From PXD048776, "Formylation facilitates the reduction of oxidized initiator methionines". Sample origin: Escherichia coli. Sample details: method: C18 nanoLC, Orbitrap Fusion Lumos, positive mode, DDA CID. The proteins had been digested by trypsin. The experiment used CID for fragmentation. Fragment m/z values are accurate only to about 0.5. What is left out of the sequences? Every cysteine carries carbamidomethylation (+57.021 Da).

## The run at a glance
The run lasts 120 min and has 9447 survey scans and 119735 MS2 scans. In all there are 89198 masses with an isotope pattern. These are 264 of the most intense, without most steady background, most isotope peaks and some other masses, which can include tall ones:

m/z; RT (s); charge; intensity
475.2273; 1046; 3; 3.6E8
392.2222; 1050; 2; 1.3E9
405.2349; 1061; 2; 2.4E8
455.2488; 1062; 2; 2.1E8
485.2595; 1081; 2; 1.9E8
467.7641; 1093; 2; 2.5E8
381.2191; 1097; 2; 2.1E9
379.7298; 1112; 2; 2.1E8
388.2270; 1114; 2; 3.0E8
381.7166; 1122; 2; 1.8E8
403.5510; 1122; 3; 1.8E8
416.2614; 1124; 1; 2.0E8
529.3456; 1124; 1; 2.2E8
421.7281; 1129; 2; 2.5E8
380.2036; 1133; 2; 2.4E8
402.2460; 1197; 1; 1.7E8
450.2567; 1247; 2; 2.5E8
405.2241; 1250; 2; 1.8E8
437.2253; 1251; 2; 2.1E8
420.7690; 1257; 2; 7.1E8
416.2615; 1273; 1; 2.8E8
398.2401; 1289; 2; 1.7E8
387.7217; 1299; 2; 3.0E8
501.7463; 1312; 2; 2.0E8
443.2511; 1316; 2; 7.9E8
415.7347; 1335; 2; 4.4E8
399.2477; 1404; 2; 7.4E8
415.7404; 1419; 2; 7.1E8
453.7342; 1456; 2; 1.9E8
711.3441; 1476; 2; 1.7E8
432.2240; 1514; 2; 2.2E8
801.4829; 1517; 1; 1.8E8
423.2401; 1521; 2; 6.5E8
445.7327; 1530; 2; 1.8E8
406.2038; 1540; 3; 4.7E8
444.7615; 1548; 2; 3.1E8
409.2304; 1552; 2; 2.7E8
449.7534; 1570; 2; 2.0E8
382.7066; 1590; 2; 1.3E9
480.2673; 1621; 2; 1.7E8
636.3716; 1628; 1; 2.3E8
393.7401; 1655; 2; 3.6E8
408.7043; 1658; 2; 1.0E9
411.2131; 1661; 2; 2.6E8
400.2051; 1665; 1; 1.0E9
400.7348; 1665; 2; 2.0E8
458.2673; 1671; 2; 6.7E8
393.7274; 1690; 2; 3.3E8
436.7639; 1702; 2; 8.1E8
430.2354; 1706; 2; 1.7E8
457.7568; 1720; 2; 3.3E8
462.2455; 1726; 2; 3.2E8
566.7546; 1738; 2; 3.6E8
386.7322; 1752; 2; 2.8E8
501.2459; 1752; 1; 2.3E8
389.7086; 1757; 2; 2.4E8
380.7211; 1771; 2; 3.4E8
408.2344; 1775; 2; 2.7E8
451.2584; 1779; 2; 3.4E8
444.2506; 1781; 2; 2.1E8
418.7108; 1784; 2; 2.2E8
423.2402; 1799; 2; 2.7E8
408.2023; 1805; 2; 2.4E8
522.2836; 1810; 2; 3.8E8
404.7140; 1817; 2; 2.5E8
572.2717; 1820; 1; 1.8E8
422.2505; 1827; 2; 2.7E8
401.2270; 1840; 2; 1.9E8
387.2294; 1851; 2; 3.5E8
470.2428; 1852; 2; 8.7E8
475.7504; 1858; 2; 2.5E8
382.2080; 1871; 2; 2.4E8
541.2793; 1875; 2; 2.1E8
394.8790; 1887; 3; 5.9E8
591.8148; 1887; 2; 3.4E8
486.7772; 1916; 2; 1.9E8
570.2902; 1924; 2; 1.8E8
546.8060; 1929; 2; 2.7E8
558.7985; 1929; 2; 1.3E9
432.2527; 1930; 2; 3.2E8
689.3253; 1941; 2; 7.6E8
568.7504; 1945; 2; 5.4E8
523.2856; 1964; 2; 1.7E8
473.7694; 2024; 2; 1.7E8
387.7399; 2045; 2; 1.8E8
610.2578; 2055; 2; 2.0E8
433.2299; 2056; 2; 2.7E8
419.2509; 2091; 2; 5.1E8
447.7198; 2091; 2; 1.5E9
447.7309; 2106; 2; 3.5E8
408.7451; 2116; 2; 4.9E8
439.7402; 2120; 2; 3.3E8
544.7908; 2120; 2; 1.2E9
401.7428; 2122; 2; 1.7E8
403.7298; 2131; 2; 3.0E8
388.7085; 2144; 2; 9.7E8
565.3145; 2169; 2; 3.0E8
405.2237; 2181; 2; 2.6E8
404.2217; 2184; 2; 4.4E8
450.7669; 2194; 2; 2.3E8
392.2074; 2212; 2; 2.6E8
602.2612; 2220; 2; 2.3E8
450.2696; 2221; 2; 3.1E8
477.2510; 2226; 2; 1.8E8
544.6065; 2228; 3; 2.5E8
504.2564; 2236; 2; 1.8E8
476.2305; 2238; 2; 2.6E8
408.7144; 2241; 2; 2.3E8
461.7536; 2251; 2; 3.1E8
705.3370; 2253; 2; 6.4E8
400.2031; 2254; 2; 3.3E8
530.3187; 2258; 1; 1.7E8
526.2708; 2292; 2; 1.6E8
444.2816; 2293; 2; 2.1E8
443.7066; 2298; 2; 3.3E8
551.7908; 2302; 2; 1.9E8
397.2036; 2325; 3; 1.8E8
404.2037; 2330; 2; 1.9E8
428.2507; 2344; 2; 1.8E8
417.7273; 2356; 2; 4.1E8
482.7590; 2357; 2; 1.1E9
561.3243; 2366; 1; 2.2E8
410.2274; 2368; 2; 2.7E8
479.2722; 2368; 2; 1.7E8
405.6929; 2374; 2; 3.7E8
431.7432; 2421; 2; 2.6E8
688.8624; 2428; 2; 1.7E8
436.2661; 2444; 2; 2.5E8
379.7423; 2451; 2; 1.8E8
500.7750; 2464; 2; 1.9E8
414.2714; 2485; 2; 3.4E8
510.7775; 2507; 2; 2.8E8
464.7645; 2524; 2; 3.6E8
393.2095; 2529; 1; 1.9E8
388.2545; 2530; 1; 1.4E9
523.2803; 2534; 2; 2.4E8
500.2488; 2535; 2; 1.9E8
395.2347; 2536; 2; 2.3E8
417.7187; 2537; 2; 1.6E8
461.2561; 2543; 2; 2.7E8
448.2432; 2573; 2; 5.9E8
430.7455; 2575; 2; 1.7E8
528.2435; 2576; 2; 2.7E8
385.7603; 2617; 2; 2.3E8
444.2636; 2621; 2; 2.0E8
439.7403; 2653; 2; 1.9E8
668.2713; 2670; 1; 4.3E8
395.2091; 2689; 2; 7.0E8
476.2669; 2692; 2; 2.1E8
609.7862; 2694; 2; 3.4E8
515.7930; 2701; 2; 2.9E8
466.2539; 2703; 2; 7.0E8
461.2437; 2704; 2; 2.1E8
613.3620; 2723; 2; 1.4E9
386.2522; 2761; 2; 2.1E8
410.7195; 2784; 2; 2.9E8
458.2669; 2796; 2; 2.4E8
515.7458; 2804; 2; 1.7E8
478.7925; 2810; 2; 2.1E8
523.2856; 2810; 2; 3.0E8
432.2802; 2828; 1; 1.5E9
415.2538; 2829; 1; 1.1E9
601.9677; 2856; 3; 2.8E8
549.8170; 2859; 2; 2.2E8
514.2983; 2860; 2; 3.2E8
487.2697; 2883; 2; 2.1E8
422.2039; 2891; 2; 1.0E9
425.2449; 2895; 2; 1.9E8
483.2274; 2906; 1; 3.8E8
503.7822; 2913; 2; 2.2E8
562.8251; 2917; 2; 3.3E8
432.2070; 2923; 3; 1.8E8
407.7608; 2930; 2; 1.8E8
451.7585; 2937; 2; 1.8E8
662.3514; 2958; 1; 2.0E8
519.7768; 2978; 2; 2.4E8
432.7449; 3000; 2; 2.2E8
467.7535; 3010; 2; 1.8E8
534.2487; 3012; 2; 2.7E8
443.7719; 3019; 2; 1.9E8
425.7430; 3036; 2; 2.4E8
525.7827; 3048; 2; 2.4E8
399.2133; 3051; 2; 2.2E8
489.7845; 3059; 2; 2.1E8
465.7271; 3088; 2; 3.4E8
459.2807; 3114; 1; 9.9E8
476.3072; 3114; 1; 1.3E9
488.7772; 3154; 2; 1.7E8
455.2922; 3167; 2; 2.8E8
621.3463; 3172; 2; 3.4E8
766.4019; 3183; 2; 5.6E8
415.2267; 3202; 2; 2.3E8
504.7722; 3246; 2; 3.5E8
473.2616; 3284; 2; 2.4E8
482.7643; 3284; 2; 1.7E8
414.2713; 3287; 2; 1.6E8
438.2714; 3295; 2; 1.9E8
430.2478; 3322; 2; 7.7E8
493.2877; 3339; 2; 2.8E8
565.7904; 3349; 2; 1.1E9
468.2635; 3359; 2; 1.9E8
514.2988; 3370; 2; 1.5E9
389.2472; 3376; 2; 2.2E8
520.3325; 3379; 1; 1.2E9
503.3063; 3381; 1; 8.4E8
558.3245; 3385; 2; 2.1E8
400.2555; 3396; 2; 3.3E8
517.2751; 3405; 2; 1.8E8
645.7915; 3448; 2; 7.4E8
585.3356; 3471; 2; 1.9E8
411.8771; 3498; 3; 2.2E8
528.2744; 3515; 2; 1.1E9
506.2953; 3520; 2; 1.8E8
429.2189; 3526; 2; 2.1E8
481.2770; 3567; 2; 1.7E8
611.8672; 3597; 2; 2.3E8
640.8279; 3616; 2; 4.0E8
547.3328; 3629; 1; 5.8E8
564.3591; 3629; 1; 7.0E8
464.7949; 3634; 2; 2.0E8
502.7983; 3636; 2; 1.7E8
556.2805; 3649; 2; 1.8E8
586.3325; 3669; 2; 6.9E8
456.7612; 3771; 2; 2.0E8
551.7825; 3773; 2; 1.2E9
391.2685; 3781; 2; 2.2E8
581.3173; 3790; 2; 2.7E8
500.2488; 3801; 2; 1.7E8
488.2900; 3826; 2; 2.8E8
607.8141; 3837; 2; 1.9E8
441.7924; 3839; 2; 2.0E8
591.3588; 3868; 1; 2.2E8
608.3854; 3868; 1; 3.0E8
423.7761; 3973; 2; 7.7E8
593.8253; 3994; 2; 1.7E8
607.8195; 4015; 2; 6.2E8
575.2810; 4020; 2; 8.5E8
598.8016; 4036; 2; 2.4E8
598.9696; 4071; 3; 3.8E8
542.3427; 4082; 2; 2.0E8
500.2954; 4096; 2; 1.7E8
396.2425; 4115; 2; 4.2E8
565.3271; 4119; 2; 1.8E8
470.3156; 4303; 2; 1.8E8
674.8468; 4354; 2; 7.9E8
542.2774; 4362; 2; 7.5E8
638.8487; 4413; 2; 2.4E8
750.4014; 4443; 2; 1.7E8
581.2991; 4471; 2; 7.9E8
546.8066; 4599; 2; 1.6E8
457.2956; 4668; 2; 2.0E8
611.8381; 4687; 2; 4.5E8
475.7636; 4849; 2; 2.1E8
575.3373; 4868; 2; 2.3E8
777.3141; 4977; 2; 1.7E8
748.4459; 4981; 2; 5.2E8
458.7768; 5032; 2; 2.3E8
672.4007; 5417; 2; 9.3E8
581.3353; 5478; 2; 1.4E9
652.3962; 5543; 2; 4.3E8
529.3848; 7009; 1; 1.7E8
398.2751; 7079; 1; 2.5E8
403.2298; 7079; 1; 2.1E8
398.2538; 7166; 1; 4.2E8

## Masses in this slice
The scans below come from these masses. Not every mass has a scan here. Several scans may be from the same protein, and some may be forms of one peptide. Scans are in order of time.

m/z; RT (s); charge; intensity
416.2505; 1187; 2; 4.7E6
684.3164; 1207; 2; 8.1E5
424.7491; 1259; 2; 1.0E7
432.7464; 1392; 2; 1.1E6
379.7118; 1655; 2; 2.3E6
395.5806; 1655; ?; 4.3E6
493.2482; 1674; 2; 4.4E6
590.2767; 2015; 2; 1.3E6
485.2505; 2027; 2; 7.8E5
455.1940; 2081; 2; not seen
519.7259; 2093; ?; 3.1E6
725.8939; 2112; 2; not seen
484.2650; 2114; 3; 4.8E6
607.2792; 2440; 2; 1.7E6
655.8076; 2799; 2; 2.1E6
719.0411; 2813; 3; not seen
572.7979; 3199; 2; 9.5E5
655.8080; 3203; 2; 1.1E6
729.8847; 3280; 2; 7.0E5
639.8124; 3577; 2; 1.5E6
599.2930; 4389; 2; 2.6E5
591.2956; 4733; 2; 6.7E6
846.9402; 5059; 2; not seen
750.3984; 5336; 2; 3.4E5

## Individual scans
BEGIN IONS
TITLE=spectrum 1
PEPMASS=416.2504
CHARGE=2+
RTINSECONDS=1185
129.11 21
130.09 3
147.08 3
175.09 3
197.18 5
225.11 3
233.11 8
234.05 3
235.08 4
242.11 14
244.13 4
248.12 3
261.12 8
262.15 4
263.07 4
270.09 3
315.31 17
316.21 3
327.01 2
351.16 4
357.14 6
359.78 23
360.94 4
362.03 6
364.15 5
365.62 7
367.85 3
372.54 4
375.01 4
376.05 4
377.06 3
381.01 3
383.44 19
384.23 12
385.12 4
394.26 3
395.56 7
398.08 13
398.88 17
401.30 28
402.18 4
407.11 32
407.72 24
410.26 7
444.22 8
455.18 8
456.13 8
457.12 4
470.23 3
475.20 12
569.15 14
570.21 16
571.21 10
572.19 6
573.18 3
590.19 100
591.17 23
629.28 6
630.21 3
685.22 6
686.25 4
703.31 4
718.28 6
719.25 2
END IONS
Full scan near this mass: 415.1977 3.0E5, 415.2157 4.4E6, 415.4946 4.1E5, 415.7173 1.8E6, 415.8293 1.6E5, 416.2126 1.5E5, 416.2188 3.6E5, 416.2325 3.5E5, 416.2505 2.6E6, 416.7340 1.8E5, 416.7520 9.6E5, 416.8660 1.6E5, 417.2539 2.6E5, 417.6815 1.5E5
Putative IDs:
* LKDLTNK, probability 99%
Source protein: Glucose-1-phosphate adenylyltransferase (glgC, P0A6V3)
Assignments: y1-H2O (129.11), y1 (147.08), b2-NH3 (225.11), b2 (242.11), y2 (261.12), b3 (357.14), y6(2+) (359.78), parent-H2O(2+) (407.11), b4 (470.23), y4 (475.20), y5 (590.19), y5+i (591.17), b6 (685.22), b6+i (686.25), y6 (718.28), y6+i (719.25)

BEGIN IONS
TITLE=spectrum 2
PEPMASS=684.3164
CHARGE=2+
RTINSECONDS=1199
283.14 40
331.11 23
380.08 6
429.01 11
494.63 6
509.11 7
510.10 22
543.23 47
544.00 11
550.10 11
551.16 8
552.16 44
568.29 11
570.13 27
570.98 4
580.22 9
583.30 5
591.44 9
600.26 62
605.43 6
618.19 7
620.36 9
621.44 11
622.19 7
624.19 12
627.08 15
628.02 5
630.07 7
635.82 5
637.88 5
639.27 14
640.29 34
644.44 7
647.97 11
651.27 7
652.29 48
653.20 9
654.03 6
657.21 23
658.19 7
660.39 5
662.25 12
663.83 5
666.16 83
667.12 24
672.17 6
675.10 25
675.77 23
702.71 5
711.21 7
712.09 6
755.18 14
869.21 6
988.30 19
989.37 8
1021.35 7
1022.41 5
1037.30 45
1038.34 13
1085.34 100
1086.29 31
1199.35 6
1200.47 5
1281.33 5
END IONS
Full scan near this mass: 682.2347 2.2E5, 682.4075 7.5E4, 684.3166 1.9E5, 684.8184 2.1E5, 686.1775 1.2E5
Putative IDs:
* PANPPSM[Oxidation]PNDPSK, probability 85%
* PANPP[Oxidation]SMPNDPSK, probability 10%
The site of the modification is ambiguous.
Source protein: Glucose-1-phosphate adenylyltransferase (glgC, P0A6V3)
Assignments for the first candidate: b3 (283.14), y3 (331.11), b4 (380.08), y4-NH3 (429.01), y9(2+) (494.63), y10(2+) (543.23), y11(2+) (600.26), y12(2+) (635.82), y6-H2O (639.27), y6 (657.21), y6+i (658.19), parent-H2O(2+) (675.10), b7 (711.21), y9 (988.30), y9+i (989.37), b10 (1037.30), b10+i (1038.34), y10 (1085.34), y10+i (1086.29), y11 (1199.35), y11+i (1200.47)

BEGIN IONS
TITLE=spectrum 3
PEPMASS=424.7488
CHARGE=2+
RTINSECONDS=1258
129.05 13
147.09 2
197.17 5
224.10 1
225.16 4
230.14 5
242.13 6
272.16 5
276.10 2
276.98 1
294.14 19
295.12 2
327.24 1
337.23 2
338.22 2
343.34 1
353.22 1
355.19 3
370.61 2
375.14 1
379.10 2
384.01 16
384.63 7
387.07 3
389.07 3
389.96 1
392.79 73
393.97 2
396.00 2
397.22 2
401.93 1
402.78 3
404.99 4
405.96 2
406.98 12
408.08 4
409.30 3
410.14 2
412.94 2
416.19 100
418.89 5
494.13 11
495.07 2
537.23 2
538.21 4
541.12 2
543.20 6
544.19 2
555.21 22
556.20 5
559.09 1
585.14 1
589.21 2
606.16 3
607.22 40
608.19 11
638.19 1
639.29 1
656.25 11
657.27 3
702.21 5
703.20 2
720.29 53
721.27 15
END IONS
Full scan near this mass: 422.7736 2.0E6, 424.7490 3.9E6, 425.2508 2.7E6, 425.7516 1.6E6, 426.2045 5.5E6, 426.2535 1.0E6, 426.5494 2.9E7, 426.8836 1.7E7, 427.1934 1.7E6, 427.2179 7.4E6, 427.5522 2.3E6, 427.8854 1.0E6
Putative IDs:
* KLLAEM[Oxidation]K, probability 99%
Source protein: ATP synthase gamma chain (atpG, P0ABA8)
Assignments: y1-H2O (129.05), b2-NH3 (225.16), b2 (242.13), y2-H2O (276.10), y2 (294.14), b3-NH3 (338.22), b3 (355.19), y4 (494.13), y4+i (495.07), b5-H2O (537.23), b5-NH3 (538.21), b5 (555.21), b5+i (556.20), y5 (607.22), y5+i (608.19), y6 (720.29), y6+i (721.27)

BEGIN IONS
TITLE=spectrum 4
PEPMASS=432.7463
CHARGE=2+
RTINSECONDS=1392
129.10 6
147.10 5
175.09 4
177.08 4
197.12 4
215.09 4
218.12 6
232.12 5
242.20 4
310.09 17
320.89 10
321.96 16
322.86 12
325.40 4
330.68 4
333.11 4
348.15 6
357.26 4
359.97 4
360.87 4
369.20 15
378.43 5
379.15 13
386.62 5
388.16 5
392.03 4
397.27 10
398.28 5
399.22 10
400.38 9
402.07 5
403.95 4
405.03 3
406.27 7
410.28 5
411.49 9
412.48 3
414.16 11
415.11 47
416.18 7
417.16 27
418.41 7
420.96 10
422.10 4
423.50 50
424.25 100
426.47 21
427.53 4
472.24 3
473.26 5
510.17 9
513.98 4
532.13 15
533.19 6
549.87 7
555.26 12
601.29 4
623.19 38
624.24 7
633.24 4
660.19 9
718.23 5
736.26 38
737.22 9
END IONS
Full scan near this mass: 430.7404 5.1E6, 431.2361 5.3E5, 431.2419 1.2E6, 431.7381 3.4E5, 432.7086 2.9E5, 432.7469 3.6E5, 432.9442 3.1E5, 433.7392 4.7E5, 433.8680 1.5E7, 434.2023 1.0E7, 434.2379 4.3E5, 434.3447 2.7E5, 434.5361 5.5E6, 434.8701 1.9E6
Relative to scan 3, this peptide measures about 16.00 Da heavier. Shared peaks include that scan's b2 and b5. Shifted by that mass: that scan's y2 to 310.09, y4 to 510.17, y5 to 623.19, y6 to 736.26.
Putative IDs:
* KLLAEM[Dioxidation]K, probability 90%
Source protein: ATP synthase gamma chain (atpG, P0ABA8)
Assignments: y1-H2O (129.10), y1 (147.10), b2 (242.20), y2 (310.09), parent-H2O(2+) (423.50), y4 (510.17), b5 (555.26), y5 (623.19), y5+i (624.24), y6 (736.26), y6+i (737.22)

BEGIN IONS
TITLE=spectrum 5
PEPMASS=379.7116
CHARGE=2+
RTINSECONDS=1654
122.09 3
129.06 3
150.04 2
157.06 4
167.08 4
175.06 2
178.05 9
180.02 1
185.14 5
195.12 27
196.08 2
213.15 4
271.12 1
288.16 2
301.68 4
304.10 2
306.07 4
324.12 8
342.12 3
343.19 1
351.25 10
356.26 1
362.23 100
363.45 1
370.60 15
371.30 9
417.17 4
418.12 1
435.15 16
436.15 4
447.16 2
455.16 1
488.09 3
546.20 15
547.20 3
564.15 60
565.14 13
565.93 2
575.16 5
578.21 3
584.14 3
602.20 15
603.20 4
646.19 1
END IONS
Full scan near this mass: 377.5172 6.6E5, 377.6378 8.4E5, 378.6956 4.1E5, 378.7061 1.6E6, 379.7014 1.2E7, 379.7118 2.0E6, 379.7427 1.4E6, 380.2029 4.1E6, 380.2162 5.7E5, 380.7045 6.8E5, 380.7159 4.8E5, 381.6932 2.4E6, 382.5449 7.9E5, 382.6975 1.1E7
Putative IDs:
* GVNALER, probability 99%
Source protein: UPF0056 inner membrane protein YhgN (yhgN, P67144)
Assignments: a2 (129.06), y1 (175.06), y5(2+) (301.68), b4-H2O (324.12), b4 (342.12), y6(2+) (351.25), parent-H2O(2+) (370.60), y3 (417.17), y3+i (418.12), y4 (488.09), y5 (602.20), y5+i (603.20)

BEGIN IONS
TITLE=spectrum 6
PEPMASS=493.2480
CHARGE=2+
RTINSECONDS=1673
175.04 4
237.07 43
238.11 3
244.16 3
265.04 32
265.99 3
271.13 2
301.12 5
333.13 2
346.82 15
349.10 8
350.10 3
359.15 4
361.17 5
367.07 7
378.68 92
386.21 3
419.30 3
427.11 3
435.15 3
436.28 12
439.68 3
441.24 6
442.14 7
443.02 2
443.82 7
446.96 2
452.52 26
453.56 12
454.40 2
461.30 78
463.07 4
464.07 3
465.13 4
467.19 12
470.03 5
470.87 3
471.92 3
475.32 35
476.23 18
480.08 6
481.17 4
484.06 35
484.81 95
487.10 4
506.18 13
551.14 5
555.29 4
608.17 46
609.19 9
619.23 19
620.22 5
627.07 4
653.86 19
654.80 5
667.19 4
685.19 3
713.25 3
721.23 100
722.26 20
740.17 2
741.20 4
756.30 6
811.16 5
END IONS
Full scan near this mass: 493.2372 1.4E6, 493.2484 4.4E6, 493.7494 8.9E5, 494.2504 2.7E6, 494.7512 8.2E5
Putative IDs:
* NDHLM[Oxidation]LAR, probability 99%
Source protein: Glucose-1-phosphate adenylyltransferase (glgC, P0A6V3)
Assignments: y1 (175.04), b3-H2O (349.10), y3 (359.15), b3 (367.07), y6(2+) (378.68), y7(2+) (436.28), b4-NH3 (463.07), b4 (480.08), parent-H2O(2+) (484.06), y4 (506.18), y5 (619.23), y5+i (620.22), b5 (627.07), b6 (740.17), y6 (756.30), b7 (811.16)

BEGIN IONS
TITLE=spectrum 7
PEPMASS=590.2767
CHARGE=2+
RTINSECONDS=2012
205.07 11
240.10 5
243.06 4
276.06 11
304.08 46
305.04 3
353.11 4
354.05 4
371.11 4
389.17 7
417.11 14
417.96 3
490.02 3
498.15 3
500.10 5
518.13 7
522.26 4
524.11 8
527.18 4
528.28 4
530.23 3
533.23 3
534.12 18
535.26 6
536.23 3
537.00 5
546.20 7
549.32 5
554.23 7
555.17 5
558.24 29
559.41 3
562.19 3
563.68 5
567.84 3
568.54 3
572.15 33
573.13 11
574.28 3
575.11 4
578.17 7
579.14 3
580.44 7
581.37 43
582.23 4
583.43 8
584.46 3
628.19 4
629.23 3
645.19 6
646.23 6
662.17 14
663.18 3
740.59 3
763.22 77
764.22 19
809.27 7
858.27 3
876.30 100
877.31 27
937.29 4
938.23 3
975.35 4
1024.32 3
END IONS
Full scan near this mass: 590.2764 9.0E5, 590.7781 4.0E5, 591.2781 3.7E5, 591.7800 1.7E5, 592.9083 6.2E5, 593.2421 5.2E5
Putative IDs:
* M[Oxidation]GVITQYQSH, probability 99%
Source protein: Glucose-1-phosphate adenylyltransferase (glgC, P0A6V3)
Assignments: b2 (205.07), y2 (243.06), a3 (276.06), b3 (304.08), y3-H2O (353.11), y3-NH3 (354.05), y3 (371.11), a4 (389.17), b4 (417.11), b4+i (417.96), b5-H2O (500.10), b5 (518.13), y4 (534.12), y4+i (535.26), parent-H2O(2+) (581.37), b6-H2O (628.19), y5-NH3 (645.19), b6 (646.23), y5 (662.17), y5+i (663.18), y6 (763.22), y6+i (764.22), b7 (809.27), y7-H2O (858.27), y7 (876.30), y7+i (877.31), b8 (937.29), b8+i (938.23), y8 (975.35), b9 (1024.32)

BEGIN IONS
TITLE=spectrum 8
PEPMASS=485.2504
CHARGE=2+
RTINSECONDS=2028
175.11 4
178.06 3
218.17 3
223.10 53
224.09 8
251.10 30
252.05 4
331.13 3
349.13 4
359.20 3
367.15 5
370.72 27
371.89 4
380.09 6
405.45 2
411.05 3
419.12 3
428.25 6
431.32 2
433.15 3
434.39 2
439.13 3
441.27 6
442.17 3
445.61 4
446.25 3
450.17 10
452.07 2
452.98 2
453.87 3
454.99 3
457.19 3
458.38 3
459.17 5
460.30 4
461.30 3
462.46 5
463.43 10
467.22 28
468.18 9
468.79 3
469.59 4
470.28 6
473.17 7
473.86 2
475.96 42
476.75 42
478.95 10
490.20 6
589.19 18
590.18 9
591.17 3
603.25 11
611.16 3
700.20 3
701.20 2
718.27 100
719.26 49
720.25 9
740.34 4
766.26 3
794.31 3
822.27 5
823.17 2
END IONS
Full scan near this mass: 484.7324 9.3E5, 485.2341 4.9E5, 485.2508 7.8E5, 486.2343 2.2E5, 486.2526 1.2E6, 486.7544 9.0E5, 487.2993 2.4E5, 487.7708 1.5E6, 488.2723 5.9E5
Relative to scan 6, this peptide measures about 16.00 Da lighter. Recurring here: that scan's b3, y1 and y3. Moved by the same mass, divided by the ion's charge: that scan's b5 to 611.16, y4 to 490.20, y5 to 603.25, y6 to 740.34, y6(2+) to 370.72.
Putative IDs:
* NDHLMLAR, probability 98%
Source protein: Glucose-1-phosphate adenylyltransferase (glgC, P0A6V3)
Assignments: y1 (175.11), b3-H2O (349.13), y3 (359.20), b3 (367.15), y6(2+) (370.72), y4-NH3 (473.17), parent-H2O(2+) (475.96), y4 (490.20), y5 (603.25), b5 (611.16), y6 (740.34)

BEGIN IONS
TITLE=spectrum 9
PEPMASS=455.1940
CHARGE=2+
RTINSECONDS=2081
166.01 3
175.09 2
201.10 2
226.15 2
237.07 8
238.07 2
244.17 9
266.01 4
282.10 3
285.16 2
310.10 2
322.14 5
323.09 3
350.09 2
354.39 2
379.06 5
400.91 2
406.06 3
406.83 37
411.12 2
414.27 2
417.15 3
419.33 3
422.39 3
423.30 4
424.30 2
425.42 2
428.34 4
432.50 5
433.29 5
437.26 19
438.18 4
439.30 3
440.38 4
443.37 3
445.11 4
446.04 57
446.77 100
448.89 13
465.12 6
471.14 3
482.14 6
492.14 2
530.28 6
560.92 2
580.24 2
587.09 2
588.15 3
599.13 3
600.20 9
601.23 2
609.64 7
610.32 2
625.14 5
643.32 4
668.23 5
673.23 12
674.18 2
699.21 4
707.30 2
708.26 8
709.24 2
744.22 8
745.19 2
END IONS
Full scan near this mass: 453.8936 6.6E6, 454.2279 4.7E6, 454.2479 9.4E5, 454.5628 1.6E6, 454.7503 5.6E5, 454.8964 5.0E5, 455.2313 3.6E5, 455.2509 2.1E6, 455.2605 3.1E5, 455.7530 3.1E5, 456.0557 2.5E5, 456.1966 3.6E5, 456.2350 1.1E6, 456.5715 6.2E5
Putative IDs:
* GVQCDLAM[Oxidation], probability 55%
Source protein: ATP synthase gamma chain (atpG, P0ABA8), if the peptide is right
Assignments: y1 (166.01), y2 (237.07), b3 (285.16), y3 (350.09), b4 (445.11), parent-H2O(2+) (446.04), y4 (465.12), y5 (625.14), b6 (673.23), b6+i (674.18), b7 (744.22), b7+i (745.19)

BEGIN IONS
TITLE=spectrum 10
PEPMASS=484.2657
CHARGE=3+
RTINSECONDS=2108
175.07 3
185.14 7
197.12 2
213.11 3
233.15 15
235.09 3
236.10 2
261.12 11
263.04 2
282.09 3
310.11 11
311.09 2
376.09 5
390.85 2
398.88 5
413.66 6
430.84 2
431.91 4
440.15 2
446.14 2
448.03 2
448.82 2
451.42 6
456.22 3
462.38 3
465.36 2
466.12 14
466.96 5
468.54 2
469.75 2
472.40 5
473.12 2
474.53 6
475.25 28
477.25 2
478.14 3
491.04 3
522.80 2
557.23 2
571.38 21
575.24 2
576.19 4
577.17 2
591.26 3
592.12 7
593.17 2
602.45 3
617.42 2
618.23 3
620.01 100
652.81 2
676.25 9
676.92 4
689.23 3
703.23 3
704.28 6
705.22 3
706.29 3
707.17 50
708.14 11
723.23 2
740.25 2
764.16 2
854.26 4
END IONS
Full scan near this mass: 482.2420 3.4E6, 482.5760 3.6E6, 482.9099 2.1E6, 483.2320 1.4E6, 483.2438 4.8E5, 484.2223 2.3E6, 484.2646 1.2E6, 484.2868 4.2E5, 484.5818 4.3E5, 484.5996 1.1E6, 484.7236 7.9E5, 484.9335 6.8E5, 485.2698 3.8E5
Putative IDs:
* VIGHLAHGNLEYK, probability 99%
Source protein: ATP synthase gamma chain (atpG, P0ABA8)
Assignments: a2 (185.14), b2 (213.11), b5(2+) (261.12), y2 (310.11), y7(2+) (430.84), y8(2+) (466.12), y9(2+) (522.80), b11(2+) (571.38), y11(2+) (620.01), y12(2+) (676.25), y6 (723.23)

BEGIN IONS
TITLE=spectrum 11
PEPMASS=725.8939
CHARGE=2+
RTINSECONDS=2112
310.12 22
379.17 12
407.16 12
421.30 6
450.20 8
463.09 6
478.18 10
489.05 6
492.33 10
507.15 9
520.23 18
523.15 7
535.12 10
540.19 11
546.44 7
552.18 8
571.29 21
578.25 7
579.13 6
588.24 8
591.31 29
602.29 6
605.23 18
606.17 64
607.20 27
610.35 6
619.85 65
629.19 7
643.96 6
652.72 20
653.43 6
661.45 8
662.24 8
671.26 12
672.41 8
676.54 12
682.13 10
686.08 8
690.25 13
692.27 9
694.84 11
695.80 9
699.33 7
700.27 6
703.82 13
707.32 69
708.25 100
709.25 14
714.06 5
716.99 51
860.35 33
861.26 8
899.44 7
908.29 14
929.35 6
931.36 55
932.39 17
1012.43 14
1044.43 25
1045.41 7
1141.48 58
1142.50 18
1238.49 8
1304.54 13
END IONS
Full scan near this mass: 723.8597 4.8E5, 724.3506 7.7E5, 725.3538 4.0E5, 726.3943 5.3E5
Same neutral mass as scan 10, in a different charge state and at about the same time. Shared peaks include that scan's b11(2+), y2, y9(2+), y11(2+) and y12(2+).
Putative IDs:
* VIGHLAHGNLEYK, probability 99%
Source protein: ATP synthase gamma chain (atpG, P0ABA8)
Assignments: y2 (310.12), a4 (379.17), b4 (407.16), b9(2+) (450.20), a5 (492.33), b5 (520.23), y9(2+) (523.15), y4-NH3 (535.12), y4 (552.18), b11(2+) (571.29), b6 (591.31), y11(2+) (619.85), b12(2+) (652.72), y12(2+) (676.54), parent-H2O(2+) (716.99), y7 (860.35), y7+i (861.26), b9 (899.44), y8 (931.36), y8+i (932.39), b10 (1012.43), y9 (1044.43), y9+i (1045.41), b11 (1141.48), b11+i (1142.50), y11 (1238.49), b12 (1304.54)

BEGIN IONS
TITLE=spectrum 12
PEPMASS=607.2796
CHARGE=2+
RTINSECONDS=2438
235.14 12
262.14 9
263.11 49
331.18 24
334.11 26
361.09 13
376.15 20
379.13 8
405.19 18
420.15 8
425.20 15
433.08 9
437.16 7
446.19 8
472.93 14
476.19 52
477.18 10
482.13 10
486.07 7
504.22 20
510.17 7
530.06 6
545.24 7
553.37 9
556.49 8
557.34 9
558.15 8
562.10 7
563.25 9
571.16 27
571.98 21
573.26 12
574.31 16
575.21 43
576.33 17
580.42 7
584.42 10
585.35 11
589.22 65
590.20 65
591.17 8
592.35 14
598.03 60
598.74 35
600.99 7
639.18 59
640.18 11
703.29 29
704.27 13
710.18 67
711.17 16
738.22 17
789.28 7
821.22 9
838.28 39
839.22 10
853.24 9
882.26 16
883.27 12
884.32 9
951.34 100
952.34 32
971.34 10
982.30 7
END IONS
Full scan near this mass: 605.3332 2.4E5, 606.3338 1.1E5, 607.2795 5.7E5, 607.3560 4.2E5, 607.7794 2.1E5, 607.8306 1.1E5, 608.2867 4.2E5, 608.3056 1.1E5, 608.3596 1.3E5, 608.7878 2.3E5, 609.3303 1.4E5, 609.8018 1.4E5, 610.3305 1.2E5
Putative IDs:
* VM[Dioxidation]LQAYDEGR, probability 85%
Source protein: ATP synthase gamma chain (atpG, P0ABA8)
Assignments: b2 (263.11), y3 (361.09), b3 (376.15), y4 or y8(2+) (476.19), b4-H2O (486.07), b4 (504.22), b5 (575.21), b5+i (576.33), parent-H2O(2+) (598.03), y5 (639.18), y5+i (640.18), y6 (710.18), y6+i (711.17), b6 (738.22), y7-NH3 (821.22), y7 (838.28), y7+i (839.22), b7 (853.24), y8 (951.34), y8+i (952.34), b8 (982.30)

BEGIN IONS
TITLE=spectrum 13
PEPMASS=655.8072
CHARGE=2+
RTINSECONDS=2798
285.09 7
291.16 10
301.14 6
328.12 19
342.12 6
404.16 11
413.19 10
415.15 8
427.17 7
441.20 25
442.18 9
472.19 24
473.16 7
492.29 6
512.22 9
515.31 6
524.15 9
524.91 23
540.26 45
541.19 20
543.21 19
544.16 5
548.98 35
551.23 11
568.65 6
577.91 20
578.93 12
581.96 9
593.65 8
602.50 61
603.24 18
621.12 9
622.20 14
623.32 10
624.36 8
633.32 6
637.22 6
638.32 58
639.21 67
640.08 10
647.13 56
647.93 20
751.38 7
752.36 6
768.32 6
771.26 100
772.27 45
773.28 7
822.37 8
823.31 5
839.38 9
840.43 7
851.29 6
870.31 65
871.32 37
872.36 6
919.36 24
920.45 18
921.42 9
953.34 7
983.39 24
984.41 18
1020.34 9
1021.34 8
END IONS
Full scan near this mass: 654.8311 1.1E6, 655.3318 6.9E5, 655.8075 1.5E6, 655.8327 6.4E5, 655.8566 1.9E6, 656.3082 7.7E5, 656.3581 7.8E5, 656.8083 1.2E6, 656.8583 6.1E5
Putative IDs:
* GVQCDLAM[Dioxidation]IGSK, probability 90%
Source protein: ATP synthase gamma chain (atpG, P0ABA8)
Assignments: b3 (285.09), y3 (291.16), y4 (404.16), b4-H2O (427.17), b5-NH3 (543.21), b5-NH3+i (544.16), y10(2+) (577.91), y6 (638.32), parent-H2O(2+) (647.13), y7 (751.38), b9 (1020.34)

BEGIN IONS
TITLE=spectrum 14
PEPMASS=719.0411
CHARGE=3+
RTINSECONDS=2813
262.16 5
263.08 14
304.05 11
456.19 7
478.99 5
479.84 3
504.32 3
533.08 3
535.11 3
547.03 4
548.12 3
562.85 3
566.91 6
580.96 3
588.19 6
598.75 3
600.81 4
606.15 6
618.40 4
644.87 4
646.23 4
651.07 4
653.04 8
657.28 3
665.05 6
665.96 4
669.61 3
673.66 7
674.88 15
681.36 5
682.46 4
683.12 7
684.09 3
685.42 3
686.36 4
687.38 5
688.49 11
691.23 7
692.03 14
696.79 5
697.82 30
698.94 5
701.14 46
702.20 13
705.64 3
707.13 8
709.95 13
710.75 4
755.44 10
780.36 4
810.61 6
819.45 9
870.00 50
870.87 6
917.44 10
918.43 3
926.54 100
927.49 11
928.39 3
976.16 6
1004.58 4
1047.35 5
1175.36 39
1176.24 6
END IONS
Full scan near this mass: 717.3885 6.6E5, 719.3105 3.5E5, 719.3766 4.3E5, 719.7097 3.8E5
Putative IDs:
* M[Oxidation]GVITQYQSHTLVQHIQR, probability 99%
Source protein: Glucose-1-phosphate adenylyltransferase (glgC, P0A6V3)
Assignments: b3 (304.05), b6 (646.23), y5 (681.36), b12(2+) (688.49), y12(2+) (755.44), y6 (780.36), y13(2+) (819.45), y14(2+) (870.00), y15-H2O(2+) (917.44), y15(2+) (926.54), y16(2+) (976.16), y17(2+) (1004.58)

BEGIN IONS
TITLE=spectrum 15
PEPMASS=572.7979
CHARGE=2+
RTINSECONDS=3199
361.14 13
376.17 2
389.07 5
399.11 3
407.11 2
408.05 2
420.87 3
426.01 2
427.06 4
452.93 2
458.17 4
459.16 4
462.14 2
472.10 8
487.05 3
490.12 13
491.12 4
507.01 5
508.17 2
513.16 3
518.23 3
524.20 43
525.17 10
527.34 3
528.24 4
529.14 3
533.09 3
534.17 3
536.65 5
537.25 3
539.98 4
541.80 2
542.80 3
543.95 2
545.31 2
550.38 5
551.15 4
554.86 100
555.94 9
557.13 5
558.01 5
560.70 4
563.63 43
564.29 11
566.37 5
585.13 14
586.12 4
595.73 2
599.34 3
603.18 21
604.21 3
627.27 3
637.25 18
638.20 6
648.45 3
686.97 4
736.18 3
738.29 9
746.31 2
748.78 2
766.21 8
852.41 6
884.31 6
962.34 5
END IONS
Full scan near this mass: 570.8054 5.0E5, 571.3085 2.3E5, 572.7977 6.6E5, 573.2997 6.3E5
Putative IDs:
* EYNTIYTIK, probability 99%
Source protein: Lipopolysaccharide 1,2-glucosyltransferase (waaJ, P27129)
Assignments: y3 (361.14), b3-H2O (389.07), b3 (407.11), b4-H2O (490.12), y4 (524.20), y4+i (525.17), parent-H2O(2+) (563.63), b5-H2O (603.18), y5 (637.25), y5+i (638.20), y6 (738.29), b6-H2O (766.21), y7 (852.41)

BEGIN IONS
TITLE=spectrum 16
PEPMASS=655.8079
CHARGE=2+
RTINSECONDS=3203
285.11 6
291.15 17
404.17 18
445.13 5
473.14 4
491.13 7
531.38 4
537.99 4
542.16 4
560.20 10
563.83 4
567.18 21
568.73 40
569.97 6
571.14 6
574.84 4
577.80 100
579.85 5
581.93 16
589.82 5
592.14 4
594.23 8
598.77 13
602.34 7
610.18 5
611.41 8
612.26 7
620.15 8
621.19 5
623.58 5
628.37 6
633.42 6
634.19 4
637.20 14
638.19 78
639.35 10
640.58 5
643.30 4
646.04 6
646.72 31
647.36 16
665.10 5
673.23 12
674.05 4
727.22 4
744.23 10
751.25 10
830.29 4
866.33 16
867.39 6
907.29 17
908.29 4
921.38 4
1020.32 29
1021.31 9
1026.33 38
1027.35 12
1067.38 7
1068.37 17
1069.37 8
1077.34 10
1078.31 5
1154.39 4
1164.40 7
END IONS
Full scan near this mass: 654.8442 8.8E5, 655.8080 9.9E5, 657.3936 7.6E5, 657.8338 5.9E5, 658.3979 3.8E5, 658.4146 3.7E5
Same precursor as scan 13, but 7 min later. Shared peaks include scan 13's b3, b9, y3, y4, y6, y7 and y10(2+).
Putative IDs:
* GVQCDLAM[Dioxidation]IGSK, probability 90%
Source protein: ATP synthase gamma chain (atpG, P0ABA8)
Assignments: b3 (285.11), y3 (291.15), y4 (404.17), b4 (445.13), b5-H2O (542.16), b5 (560.20), y5 (567.18), y10-H2O(2+) (568.73), y10(2+) (577.80), y6-H2O (620.15), y6 (638.19), y6+i (639.35), parent-H2O(2+) (646.72), b6 (673.23), b6+i (674.05), b7-NH3 (727.22), b7 (744.23), y7 (751.25), y8 (866.33), y8+i (867.39), b8 (907.29), b8+i (908.29), b9 (1020.32), b9+i (1021.31), y9 (1026.33), y9+i (1027.35), b10 (1077.34), b10+i (1078.31), y10 (1154.39), b11 (1164.40)

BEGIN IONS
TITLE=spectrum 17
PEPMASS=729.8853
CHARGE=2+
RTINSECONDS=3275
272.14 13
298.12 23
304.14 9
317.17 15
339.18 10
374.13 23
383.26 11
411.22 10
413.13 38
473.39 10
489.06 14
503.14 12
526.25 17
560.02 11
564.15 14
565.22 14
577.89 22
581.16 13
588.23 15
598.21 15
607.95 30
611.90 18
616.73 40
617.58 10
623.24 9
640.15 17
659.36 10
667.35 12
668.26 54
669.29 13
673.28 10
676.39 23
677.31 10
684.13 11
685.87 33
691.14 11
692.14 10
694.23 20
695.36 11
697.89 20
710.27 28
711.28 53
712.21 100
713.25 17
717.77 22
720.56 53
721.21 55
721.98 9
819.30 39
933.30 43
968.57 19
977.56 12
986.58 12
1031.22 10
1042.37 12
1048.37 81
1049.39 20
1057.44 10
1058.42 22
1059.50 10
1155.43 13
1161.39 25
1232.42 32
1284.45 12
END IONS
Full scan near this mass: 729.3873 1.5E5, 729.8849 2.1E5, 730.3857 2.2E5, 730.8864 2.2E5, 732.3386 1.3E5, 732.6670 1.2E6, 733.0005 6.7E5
Putative IDs:
* IIAIDNSPAM[Oxidation]IER, probability 99%
Source protein: Carboxy-S-adenosyl-L-methionine synthase (cmoA, Q8XCH6)
Assignments: b3 (298.12), y2 (304.14), a4 (383.26), b4 (411.22), b5 (526.25), y4 (564.15), y10(2+) (581.16), y11(2+) (616.73), b6-NH3 (623.24), b6 (640.15), y12(2+) (673.28), b7-NH3 (710.27), parent-H2O(2+) (721.21), y7 (819.30), y8 (933.30), b10 (1042.37), y9 (1048.37), y9+i (1049.39), b11 (1155.43), y10 (1161.39), y11 (1232.42), b12 (1284.45)

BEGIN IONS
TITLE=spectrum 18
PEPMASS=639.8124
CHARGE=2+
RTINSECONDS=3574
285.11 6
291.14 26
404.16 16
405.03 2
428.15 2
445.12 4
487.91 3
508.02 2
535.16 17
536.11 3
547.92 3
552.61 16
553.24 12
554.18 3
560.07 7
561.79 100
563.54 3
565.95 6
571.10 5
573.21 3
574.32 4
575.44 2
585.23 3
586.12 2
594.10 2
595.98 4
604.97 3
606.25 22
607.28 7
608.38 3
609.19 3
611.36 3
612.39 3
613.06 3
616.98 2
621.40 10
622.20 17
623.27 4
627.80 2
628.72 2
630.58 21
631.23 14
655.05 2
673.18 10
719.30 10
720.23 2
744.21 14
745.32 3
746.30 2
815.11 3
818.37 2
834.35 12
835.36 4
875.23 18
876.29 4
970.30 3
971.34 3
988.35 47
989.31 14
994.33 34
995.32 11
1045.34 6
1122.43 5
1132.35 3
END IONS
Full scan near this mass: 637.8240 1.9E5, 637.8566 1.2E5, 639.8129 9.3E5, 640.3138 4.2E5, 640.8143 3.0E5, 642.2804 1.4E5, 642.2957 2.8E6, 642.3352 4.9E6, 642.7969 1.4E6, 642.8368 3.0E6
Compared with scan 13, the neutral mass is about 31.99 Da lighter. Recurring here: that scan's b3, y3 and y4. Shifted by that mass, divided by the ion's charge: that scan's b9 to 988.35, y6 to 606.25, y7 to 719.30, y10(2+) to 561.79.
Putative IDs:
* GVQCDLAMIGSK, probability 99%
Source protein: ATP synthase gamma chain (atpG, P0ABA8)
Assignments: b3 (285.11), y3 (291.14), y4 (404.16), y4+i (405.03), b4-NH3 (428.15), b4 (445.12), y5 (535.16), y5+i (536.11), y10-H2O(2+) (552.61), b5 (560.07), y10(2+) (561.79), y6 (606.25), y6+i (607.28), parent-H2O(2+) (630.58), b6 (673.18), y7 (719.30), y7+i (720.23), b7 (744.21), b7+i (745.32), y8 (834.35), y8+i (835.36), b8 (875.23), b8+i (876.29), b9-H2O (970.30), b9 (988.35), b9+i (989.31), y9 (994.33), y9+i (995.32), b10 (1045.34), y10 (1122.43), b11 (1132.35)

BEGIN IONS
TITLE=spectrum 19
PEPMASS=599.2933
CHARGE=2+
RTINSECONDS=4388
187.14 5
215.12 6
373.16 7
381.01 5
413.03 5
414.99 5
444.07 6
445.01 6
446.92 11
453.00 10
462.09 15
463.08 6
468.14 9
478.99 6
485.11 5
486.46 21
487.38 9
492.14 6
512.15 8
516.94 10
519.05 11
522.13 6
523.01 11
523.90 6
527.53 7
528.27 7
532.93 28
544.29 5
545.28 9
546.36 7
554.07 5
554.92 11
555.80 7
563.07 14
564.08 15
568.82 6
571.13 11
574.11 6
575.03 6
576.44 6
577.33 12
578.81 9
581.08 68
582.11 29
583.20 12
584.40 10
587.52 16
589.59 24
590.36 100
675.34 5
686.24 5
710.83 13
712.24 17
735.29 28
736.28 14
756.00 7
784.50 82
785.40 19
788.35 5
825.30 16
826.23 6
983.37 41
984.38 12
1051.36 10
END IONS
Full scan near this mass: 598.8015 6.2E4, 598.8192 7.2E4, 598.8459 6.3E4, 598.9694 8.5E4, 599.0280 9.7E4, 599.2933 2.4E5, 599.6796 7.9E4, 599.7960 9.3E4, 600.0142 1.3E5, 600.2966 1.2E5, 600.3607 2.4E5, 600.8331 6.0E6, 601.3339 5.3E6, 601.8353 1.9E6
Putative IDs:
* DVGTLEAYW[Oxidation]K, probability 75%
Source protein: Glucose-1-phosphate adenylyltransferase (glgC, P0A6V3), if the peptide is right
Assignments: a2 (187.14), b2 (215.12), b4 (373.16), b5-H2O (468.14), y8(2+) (492.14), y3 (512.15), y4 (583.20), parent-H2O(2+) (590.36), b7 (686.24), y5 (712.24), y6 (825.30), y6+i (826.23), y8 (983.37), y8+i (984.38), b9 (1051.36)

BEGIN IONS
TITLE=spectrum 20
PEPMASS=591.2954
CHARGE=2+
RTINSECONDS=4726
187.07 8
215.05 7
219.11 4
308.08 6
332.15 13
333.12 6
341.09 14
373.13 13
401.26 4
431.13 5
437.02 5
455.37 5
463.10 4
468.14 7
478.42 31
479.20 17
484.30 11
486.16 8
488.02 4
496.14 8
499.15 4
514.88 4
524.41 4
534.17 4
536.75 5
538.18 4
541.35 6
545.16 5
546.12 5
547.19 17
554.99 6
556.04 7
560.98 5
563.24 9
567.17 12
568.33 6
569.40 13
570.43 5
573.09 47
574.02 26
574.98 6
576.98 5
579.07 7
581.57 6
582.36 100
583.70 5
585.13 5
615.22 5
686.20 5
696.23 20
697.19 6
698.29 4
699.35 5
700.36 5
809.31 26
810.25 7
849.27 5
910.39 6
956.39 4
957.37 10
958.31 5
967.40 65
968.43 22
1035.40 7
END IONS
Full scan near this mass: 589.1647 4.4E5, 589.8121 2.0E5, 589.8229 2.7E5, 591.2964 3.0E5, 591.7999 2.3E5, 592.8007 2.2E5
Putative IDs:
* DVGTLEAYWK, probability 99%
Source protein: Glucose-1-phosphate adenylyltransferase (glgC, P0A6V3)
Assignments: a2 (187.07), b2 (215.05), y2 (333.12), b4 (373.13), b5-H2O (468.14), y8(2+) (484.30), b5 (486.16), y3 (496.14), y4 (567.17), parent-H2O(2+) (582.36), b6 (615.22), b7 (686.20), y5 (696.23), y5+i (697.19), y6 (809.31), y6+i (810.25), b8 (849.27), y7 (910.39), y8 (967.40), y8+i (968.43), b9 (1035.40)

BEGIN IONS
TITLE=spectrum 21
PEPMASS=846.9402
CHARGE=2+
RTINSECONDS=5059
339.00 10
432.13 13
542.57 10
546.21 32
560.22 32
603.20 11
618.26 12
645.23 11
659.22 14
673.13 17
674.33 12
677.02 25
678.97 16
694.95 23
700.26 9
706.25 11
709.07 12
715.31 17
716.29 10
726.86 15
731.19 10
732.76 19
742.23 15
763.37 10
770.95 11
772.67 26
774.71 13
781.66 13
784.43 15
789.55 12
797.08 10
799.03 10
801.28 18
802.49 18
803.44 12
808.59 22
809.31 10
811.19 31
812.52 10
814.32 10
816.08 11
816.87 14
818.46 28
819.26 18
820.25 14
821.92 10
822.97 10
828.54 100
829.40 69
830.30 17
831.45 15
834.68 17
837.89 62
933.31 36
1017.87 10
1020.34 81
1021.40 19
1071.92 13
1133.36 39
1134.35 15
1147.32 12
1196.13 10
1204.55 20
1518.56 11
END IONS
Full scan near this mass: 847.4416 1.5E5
Putative IDs:
* IIDFALSNCINSGIR, probability 99%
Source protein: Glucose-1-phosphate adenylyltransferase (glgC, P0A6V3)
Assignments: y4 (432.13), y5 (546.21), b5 (560.22), a6 (645.23), y6 (659.22), b6 (673.13), b7-H2O (742.23), y7-H2O (801.28), y7 (819.26), parent-H2O(2+) (837.89), y8 (933.31), y9 (1020.34), y9+i (1021.40), y10 (1133.36), y10+i (1134.35), b10 (1147.32), y11 (1204.55), b14 (1518.56)

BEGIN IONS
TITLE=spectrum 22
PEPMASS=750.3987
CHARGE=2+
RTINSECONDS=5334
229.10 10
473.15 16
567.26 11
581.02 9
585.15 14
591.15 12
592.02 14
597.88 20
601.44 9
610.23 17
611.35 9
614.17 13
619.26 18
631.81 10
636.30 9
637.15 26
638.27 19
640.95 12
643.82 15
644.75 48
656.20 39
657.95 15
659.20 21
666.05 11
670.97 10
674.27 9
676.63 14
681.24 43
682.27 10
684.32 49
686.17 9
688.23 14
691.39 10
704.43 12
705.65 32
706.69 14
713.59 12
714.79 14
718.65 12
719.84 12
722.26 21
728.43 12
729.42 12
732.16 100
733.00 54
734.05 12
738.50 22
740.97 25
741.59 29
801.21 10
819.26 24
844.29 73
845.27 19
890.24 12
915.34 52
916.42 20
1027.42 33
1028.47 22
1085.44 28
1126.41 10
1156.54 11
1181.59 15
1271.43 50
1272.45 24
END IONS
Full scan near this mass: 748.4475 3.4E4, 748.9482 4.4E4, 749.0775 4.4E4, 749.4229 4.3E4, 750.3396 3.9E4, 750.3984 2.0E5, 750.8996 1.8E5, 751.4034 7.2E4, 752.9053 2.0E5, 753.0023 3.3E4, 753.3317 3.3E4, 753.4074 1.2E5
Putative IDs:
* ITEAGLAYAHPFPL, probability 99%
Source protein: Glucose-1-phosphate adenylyltransferase (glgC, P0A6V3)
Assignments: y2 (229.10), y4 (473.15), b6-H2O (567.26), b6 (585.15), y5 (610.23), y5+i (611.35), b12(2+) (636.30), b7 (656.20), y6 (681.24), y6+i (682.27), b8-H2O (801.21), b8 (819.26), y7 (844.29), y7+i (845.27), b9 (890.24), y8 (915.34), y8+i (916.42), b10 (1027.42), y9 (1028.47), y10 (1085.44), y11 (1156.54), b12 (1271.43), b12+i (1272.45)

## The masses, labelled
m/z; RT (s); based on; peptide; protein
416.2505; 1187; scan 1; LKDLTNK; glgC
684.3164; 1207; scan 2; PANPPSM[Oxidation]PNDPSK (site uncertain); glgC
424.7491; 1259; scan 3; KLLAEM[Oxidation]K; atpG
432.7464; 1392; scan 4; KLLAEM[Dioxidation]K; atpG
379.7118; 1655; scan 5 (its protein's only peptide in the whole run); GVNALER; yhgN (rests on one peptide)
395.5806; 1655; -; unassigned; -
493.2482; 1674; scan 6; NDHLM[Oxidation]LAR; glgC
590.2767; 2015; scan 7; M[Oxidation]GVITQYQSH; glgC
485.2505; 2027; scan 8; NDHLMLAR; glgC
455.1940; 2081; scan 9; GVQCDLAM[Oxidation] (uncertain); atpG, if the peptide is right
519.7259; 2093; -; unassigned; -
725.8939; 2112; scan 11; VIGHLAHGNLEYK; atpG
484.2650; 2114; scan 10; VIGHLAHGNLEYK; atpG
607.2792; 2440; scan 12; VM[Dioxidation]LQAYDEGR; atpG
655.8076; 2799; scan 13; GVQCDLAM[Dioxidation]IGSK; atpG
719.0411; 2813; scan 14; M[Oxidation]GVITQYQSHTLVQHIQR; glgC
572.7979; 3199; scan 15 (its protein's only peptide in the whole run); EYNTIYTIK; waaJ (rests on one peptide)
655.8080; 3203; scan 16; GVQCDLAM[Dioxidation]IGSK; atpG
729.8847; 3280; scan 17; IIAIDNSPAM[Oxidation]IER; cmoA
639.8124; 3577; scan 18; GVQCDLAMIGSK; atpG
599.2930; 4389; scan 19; DVGTLEAYW[Oxidation]K (uncertain); glgC, if the peptide is right
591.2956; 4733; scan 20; DVGTLEAYWK; glgC
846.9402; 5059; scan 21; IIDFALSNCINSGIR; glgC
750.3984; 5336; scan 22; ITEAGLAYAHPFPL; glgC

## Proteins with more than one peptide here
- Scans 1, 2, 6, 7, 8, 14, 20, 21 and 22: 8 peptides of Glucose-1-phosphate adenylyltransferase (glgC, P0A6V3). These scans cover residues 7-14, 33-39, 53-67, 69-86, 196-208, 248-261 and 276-285 of its 431 residues. Scan 19 may belong here too.
- Scans 3, 4, 10, 11, 12, 13, 16 and 18: 4 peptides of ATP synthase gamma chain (atpG, P0ABA8). These scans cover residues 52-64, 98-104, 110-121 and 155-164 of its 287 residues. Scan 9 may belong here too.